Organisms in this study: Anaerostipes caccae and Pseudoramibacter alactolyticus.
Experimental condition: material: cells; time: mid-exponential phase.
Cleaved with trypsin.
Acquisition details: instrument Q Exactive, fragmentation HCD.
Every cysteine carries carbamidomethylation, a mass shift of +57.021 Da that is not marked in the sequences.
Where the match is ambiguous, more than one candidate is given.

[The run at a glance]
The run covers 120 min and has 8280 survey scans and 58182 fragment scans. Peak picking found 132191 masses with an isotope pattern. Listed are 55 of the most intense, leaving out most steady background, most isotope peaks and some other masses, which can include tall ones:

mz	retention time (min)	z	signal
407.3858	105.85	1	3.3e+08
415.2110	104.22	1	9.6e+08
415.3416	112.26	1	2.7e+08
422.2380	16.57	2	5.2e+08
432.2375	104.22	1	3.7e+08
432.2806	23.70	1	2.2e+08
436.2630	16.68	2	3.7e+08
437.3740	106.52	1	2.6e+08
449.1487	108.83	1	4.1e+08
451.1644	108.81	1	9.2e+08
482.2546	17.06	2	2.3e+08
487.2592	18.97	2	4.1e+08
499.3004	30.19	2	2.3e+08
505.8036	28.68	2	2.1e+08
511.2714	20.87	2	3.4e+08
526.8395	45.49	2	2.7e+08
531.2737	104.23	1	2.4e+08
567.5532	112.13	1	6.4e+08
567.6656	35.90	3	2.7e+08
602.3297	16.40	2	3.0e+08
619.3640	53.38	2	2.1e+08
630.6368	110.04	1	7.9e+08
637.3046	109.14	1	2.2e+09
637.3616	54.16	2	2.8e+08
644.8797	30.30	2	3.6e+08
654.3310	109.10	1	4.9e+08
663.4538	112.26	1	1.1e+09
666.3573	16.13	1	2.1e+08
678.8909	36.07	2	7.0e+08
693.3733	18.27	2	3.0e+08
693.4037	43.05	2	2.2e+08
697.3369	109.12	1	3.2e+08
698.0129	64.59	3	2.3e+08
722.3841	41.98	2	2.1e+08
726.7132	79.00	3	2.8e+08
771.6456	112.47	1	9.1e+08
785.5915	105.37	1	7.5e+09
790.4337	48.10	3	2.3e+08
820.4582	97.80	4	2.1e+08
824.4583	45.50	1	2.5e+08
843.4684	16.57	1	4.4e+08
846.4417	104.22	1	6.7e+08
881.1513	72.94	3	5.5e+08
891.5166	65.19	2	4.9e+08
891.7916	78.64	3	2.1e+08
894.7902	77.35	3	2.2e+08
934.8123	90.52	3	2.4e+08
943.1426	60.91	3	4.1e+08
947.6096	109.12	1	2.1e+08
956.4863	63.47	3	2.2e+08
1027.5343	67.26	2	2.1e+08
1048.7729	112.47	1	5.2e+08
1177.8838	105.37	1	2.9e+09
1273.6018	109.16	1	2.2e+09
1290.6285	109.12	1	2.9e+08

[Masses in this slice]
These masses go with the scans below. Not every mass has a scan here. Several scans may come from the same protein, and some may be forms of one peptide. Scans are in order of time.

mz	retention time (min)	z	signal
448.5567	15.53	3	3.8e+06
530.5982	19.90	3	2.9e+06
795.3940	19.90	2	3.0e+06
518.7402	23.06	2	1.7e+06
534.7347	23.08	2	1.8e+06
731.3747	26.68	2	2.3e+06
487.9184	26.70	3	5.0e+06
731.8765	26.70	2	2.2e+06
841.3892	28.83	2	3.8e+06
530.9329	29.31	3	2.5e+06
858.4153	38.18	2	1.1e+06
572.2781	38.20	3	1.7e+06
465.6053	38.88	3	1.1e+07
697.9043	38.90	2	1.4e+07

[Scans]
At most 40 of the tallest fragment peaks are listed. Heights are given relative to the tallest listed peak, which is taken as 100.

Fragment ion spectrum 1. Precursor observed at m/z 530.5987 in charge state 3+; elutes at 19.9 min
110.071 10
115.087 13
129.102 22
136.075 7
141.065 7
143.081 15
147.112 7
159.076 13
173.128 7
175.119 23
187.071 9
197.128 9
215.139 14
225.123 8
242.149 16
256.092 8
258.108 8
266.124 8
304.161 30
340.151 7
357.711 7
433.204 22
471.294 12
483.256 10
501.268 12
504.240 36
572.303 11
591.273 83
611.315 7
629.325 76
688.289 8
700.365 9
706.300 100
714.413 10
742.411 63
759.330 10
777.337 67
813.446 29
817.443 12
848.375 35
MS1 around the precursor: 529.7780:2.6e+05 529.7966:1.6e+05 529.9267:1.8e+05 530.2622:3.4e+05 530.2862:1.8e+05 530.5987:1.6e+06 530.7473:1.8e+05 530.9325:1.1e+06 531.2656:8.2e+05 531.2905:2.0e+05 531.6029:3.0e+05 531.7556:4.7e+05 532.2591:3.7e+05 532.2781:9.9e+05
Identified fragments: 175.12 is y1, 304.16 is y2, 433.20 is y3, 504.24 is y4, 591.27 is y5, 706.30 is y6, 777.34 is y7, 848.38 is y8, 501.27 is b5, 572.30 is b6, 629.33 is b7, 742.41 is b8, 813.45 is b9, 688.29 is y6-H2O, 759.33 is y7-H2O, 483.26 is b5-H2O, 611.32 is b7-H2O, 714.41 is a8, 115.09 is int AA-CO, 141.07 is int SA-H2O, 143.08 is int AA, 159.08 is int SA, 187.07 is int AD, 242.15 is int LAG, 258.11 is int AAD
ID: SGDKLAGIAADSAEER [99%]

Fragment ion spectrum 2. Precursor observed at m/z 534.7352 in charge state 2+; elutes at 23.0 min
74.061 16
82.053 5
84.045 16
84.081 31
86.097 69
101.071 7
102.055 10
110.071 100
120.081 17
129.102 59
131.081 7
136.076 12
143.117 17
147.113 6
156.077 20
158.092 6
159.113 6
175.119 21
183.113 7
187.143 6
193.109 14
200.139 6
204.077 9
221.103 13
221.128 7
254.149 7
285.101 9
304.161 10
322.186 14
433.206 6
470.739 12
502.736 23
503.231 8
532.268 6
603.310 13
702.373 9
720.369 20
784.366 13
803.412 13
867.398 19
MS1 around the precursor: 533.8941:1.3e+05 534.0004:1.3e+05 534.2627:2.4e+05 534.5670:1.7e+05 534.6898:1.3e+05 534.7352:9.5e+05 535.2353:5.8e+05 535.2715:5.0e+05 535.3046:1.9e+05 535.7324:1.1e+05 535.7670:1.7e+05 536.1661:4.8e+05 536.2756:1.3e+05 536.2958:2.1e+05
Identified fragments: 175.12 is y1, 322.19 is y2, 784.37 is y6, 285.10 is b2, 158.09 is y1-NH3, 720.37 is y6-CH4SO, 867.40 is y7-CH4SO, 221.10 is b2-CH4SO, 502.74 is precursor-CH4SO++, 84.05 is immonium E-H2O, 102.06 is immonium E, 110.07 is immonium H, 120.08 is immonium F
ID: HM(ox)SVM(ox)EFR [90%]

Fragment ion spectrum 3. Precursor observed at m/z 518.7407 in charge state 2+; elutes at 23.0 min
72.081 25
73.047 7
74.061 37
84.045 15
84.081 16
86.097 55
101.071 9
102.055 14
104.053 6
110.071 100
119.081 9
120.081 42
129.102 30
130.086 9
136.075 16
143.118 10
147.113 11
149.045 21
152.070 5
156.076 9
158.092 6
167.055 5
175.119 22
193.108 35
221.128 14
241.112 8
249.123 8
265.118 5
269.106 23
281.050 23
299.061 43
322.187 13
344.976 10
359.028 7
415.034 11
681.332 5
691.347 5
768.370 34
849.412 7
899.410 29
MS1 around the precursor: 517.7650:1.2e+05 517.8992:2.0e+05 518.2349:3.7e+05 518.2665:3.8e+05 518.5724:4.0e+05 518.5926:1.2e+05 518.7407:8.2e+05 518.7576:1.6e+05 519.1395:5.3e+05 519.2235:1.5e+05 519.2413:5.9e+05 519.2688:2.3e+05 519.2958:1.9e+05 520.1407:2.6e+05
Identified fragments: 175.12 is y1, 322.19 is y2, 681.33 is y5, 768.37 is y6, 899.41 is y7, 269.11 is b2, 158.09 is y1-NH3, 241.11 is a2, 72.08 is immonium V, 84.05 is immonium E-H2O, 102.06 is immonium E, 104.05 is immonium M, 110.07 is immonium H, 120.08 is immonium F
ID: HMSVMEFR [99%]

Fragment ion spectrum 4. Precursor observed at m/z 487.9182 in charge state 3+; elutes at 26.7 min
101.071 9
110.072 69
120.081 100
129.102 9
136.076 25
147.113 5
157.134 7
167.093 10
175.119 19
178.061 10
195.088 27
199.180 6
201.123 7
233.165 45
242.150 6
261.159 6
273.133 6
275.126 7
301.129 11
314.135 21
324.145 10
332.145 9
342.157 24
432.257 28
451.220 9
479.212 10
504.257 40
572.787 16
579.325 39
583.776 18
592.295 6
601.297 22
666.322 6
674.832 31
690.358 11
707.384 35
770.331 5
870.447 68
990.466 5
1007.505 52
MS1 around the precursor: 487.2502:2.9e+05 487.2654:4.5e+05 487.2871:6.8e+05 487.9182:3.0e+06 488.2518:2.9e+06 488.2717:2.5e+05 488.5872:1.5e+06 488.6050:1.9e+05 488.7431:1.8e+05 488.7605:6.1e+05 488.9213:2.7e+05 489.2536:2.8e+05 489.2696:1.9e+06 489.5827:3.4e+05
Identified fragments: 175.12 is y1, 432.26 is y4, 579.33 is y5, 707.38 is y6, 870.45 is y7, 1007.51 is y8, 504.26 is y8++, 572.79 is y9++, 601.30 is y10++, 674.83 is y11++, 261.16 is b2, 592.30 is b5, 690.36 is y6-NH3, 666.32 is y11-NH3++, 233.17 is a2, 167.09 is int GH-CO, 195.09 is int GH, 201.12 is int SI, 273.13 is int HY-CO, 275.13 is int HH, 301.13 is int HY, 332.15 is int GHH, 342.16 is int FGH, 479.21 is int FGHH, 101.07 is immonium Q, 110.07 is immonium H, 120.08 is immonium F, 136.08 is immonium Y
ID: LFGHHYQFGSIR [99%]

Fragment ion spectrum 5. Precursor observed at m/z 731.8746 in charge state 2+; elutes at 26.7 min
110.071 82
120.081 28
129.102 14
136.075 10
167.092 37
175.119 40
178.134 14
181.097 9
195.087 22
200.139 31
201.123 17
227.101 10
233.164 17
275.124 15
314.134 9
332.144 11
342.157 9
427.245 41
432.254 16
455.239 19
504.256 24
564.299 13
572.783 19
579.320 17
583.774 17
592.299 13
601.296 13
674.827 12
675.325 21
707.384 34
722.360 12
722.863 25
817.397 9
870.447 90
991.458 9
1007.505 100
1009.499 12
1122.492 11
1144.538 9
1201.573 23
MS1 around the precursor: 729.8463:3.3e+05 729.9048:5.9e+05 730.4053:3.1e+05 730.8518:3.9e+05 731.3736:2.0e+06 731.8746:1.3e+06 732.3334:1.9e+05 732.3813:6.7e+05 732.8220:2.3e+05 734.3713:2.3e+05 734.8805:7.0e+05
Identified fragments: 175.12 is y1, 432.25 is y4, 579.32 is y5, 707.38 is y6, 870.45 is y7, 1007.51 is y8, 504.26 is y8++, 572.78 is y9++, 1201.57 is y10, 601.30 is y10++, 674.83 is y11++, 455.24 is b4, 592.30 is b5, 233.16 is a2, 427.25 is a4, 722.36 is precursor-H2O++, 722.86 is precursor-NH3++, 167.09 is int GH-CO, 195.09 is int GH, 201.12 is int SI, 275.12 is int HH, 332.14 is int GHH, 342.16 is int FGH, 110.07 is immonium H, 120.08 is immonium F, 136.08 is immonium Y, 675.33 is y11++ 13C
ID: LFGHHYQFGSIR as its M+1 isotope [99%]

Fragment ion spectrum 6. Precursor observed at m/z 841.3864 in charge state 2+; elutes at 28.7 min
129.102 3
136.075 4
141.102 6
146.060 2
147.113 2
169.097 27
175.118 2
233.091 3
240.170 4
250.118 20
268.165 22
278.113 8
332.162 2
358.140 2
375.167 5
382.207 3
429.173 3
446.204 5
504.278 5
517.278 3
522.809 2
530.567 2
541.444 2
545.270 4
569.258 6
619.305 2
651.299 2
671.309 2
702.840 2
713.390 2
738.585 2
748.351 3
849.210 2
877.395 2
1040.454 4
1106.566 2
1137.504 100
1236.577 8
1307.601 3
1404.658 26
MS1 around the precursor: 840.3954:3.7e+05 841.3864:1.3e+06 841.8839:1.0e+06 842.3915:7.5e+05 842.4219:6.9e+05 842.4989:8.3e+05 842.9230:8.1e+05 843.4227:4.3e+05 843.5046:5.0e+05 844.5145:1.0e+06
Identified fragments: 175.12 is y1, 504.28 is y4, 619.31 is y5, 748.35 is y6, 877.40 is y7, 1040.45 is y8, 1137.50 is y9, 569.26 is y9++, 1236.58 is y10, 1307.60 is y11, 1404.66 is y12, 702.84 is y12++, 278.11 is b2, 375.17 is b3, 446.20 is b4, 545.27 is b5, 358.14 is b3-NH3, 429.17 is b4-NH3, 250.12 is a2, 517.28 is a5, 141.10 is int PA-CO, 169.10 is int PA, 268.17 is int PAV, 332.16 is int YPA, 136.08 is immonium Y
ID: NYPAVPYEEDEVTR [99%]

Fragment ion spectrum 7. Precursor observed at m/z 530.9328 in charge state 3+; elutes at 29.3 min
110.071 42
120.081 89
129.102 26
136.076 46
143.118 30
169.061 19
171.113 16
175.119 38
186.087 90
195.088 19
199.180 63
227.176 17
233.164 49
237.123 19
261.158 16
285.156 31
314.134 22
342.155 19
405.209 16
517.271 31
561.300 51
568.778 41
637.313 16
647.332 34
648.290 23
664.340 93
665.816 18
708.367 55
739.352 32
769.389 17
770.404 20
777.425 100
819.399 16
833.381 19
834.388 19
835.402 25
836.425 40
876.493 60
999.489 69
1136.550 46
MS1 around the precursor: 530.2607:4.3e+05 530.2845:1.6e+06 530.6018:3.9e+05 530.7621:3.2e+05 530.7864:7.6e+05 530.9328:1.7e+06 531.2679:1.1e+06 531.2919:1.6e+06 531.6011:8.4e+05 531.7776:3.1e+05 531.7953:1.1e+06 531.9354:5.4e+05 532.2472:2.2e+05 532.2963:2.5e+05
Compared with scan 4, this peptide measures about 129.04 Da heavier. Shared peaks include scan 4's b2. Shifted by that mass: that scan's y4 to 561.30 (y5 here), y5 to 708.37 (y6 here), y6 to 836.43 (y7 here), y7 to 999.49 (y8 here), y8 to 1136.55 (y9 here).
Identified fragments: 561.30 is y5, 708.37 is y6, 836.43 is y7, 999.49 is y8, 1136.55 is y9, 568.78 is y9++, 637.31 is y10++, 665.82 is y11++, 739.35 is y12++, 261.16 is b2, 819.40 is y7-NH3, 233.16 is a2, 195.09 is int GH, 342.16 is int FGH, 110.07 is immonium H, 120.08 is immonium F, 136.08 is immonium Y
ID: LFGHHYQFGSIRE [99%]

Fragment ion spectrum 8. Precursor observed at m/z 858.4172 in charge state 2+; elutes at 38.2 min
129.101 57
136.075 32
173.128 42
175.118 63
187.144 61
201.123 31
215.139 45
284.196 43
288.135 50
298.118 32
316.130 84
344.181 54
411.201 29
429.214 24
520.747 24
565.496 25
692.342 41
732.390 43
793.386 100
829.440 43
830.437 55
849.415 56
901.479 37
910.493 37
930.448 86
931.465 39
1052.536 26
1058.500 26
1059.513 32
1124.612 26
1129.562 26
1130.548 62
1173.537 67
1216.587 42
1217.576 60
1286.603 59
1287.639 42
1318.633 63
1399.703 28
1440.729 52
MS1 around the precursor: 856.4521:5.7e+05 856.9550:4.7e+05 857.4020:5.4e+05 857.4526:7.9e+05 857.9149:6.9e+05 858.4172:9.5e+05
Identified fragments: 175.12 is y1, 692.34 is y6, 793.39 is y7, 930.45 is y8, 1058.50 is y9, 1173.54 is y10, 1286.60 is y11, 1399.70 is y12, 316.13 is b2, 429.21 is b3, 520.75 is y9-H2O++, 298.12 is b2-H2O, 411.20 is b3-H2O, 288.14 is a2, 849.42 is precursor-NH3++
ID: EWLLDQHTTGDMIR as its M+1 isotope [99%]

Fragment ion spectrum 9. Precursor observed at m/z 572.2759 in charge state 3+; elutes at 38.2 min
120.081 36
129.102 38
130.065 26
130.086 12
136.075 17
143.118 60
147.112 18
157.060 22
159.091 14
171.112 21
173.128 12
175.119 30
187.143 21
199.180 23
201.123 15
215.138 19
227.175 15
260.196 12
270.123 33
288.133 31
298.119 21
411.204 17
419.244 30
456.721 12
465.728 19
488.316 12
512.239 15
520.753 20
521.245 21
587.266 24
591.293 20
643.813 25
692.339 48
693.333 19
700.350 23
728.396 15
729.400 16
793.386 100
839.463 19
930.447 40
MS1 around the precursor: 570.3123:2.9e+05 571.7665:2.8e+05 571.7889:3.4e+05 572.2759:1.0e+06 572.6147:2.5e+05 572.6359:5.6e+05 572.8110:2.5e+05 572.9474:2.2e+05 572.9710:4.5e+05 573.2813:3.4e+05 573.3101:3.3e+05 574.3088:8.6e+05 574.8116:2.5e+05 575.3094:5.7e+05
Identified fragments: 175.12 is y1, 419.24 is y3, 591.29 is y5, 692.34 is y6, 793.39 is y7, 930.45 is y8, 465.73 is y8++, 587.27 is y10++, 643.81 is y11++, 700.35 is y12++, 456.72 is y8-H2O++, 520.75 is y9-H2O++, 521.25 is y9-NH3++, 298.12 is b2-H2O, 411.20 is b3-H2O, 288.13 is a2, 199.18 is int LL-CO, 227.18 is int LL, 159.09 is immonium W
ID: EWLLDQHTTGDMIR [90%]

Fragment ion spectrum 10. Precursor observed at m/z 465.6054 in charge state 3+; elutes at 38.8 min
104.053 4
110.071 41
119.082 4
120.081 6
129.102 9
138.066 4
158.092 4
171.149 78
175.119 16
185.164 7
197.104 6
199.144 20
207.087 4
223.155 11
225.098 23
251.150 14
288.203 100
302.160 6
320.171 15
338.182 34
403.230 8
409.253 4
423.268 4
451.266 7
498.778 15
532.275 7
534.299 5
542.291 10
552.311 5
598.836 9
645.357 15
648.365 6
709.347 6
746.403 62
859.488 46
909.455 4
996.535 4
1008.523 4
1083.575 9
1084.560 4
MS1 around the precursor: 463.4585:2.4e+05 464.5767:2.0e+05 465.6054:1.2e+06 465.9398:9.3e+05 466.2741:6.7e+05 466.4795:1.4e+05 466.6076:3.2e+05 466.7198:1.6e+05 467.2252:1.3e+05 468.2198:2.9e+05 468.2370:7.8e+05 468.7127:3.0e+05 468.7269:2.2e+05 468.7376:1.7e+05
Identified fragments: 175.12 is y1, 288.20 is y2, 403.23 is y3, 532.28 is y4, 645.36 is y5, 746.40 is y6, 859.49 is y7, 996.54 is y8, 498.78 is y8++, 1083.58 is y9, 542.29 is y9++, 598.84 is y10++, 648.37 is y11++, 199.14 is b2, 158.09 is y1-NH3, 423.27 is b8-H2O++, 171.15 is a2, 197.10 is int SH-CO, 207.09 is int SH-H2O, 223.16 is int HL-CO, 225.10 is int SH, 251.15 is int HL, 320.17 is int LSH-H2O, 338.18 is int LSH, 451.27 is int LSHL, 110.07 is immonium H
ID: VVLSHLTLEDLR [99%]

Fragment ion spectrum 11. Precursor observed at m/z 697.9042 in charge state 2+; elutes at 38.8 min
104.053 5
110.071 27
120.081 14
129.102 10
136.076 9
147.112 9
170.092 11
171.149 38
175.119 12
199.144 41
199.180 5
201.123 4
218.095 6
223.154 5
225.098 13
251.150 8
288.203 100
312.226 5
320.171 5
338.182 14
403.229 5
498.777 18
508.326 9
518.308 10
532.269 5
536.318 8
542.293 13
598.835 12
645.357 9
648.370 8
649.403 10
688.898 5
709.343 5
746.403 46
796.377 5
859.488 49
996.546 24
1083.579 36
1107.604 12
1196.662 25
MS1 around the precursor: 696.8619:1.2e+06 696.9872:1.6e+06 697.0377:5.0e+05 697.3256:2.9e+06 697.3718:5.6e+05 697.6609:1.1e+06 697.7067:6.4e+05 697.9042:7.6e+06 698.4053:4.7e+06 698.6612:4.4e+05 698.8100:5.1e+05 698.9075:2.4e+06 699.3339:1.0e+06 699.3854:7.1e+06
The same neutral mass as scan 10, in a different charge state and at about the same time. Shared peaks include that scan's y6, y7, y8, y8++, y9, y9++, y10++ and y11++.
Identified fragments: 175.12 is y1, 288.20 is y2, 403.23 is y3, 532.27 is y4, 645.36 is y5, 746.40 is y6, 859.49 is y7, 996.55 is y8, 498.78 is y8++, 1083.58 is y9, 542.29 is y9++, 1196.66 is y10, 598.84 is y10++, 648.37 is y11++, 199.14 is b2, 312.23 is b3, 536.32 is b5, 649.40 is b6, 1107.60 is b10, 518.31 is b5-H2O, 171.15 is a2, 508.33 is a5, 688.90 is precursor-H2O++, 201.12 is int LS, 223.15 is int HL-CO, 225.10 is int SH, 251.15 is int HL, 320.17 is int LSH-H2O, 338.18 is int LSH, 110.07 is immonium H
ID: VVLSHLTLEDLR [99%]

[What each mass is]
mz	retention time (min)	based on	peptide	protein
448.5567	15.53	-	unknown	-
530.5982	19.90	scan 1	SGDKLAGIAADSAEER	eutB
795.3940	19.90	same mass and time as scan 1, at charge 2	SGDKLAGIAADSAEER	eutB
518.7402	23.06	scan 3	HMSVMEFR	eutB
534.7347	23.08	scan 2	HM(ox)SVM(ox)EFR	eutB
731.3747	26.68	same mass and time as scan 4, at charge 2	LFGHHYQFGSIR	eutB
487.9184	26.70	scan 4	LFGHHYQFGSIR	eutB
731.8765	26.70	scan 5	LFGHHYQFGSIR as its M+1 isotope	eutB
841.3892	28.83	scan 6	NYPAVPYEEDEVTR	eutB
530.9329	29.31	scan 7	LFGHHYQFGSIRE	eutB
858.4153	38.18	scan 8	EWLLDQHTTGDMIR as its M+1 isotope	eutB
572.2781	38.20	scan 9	EWLLDQHTTGDMIR	eutB
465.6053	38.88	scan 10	VVLSHLTLEDLR	eutB
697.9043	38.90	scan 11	VVLSHLTLEDLR	eutB

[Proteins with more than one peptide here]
- Scans 1, 2, 3, 4, 5, 6, 7, 8, 9, 10 and 11: 7 peptides of Ethanolamine ammonia-lyase large subunit (eutB, E6MIA1). These scans cover residues 7-19, 29-44, 49-74 and 90-111 of its 455 residues.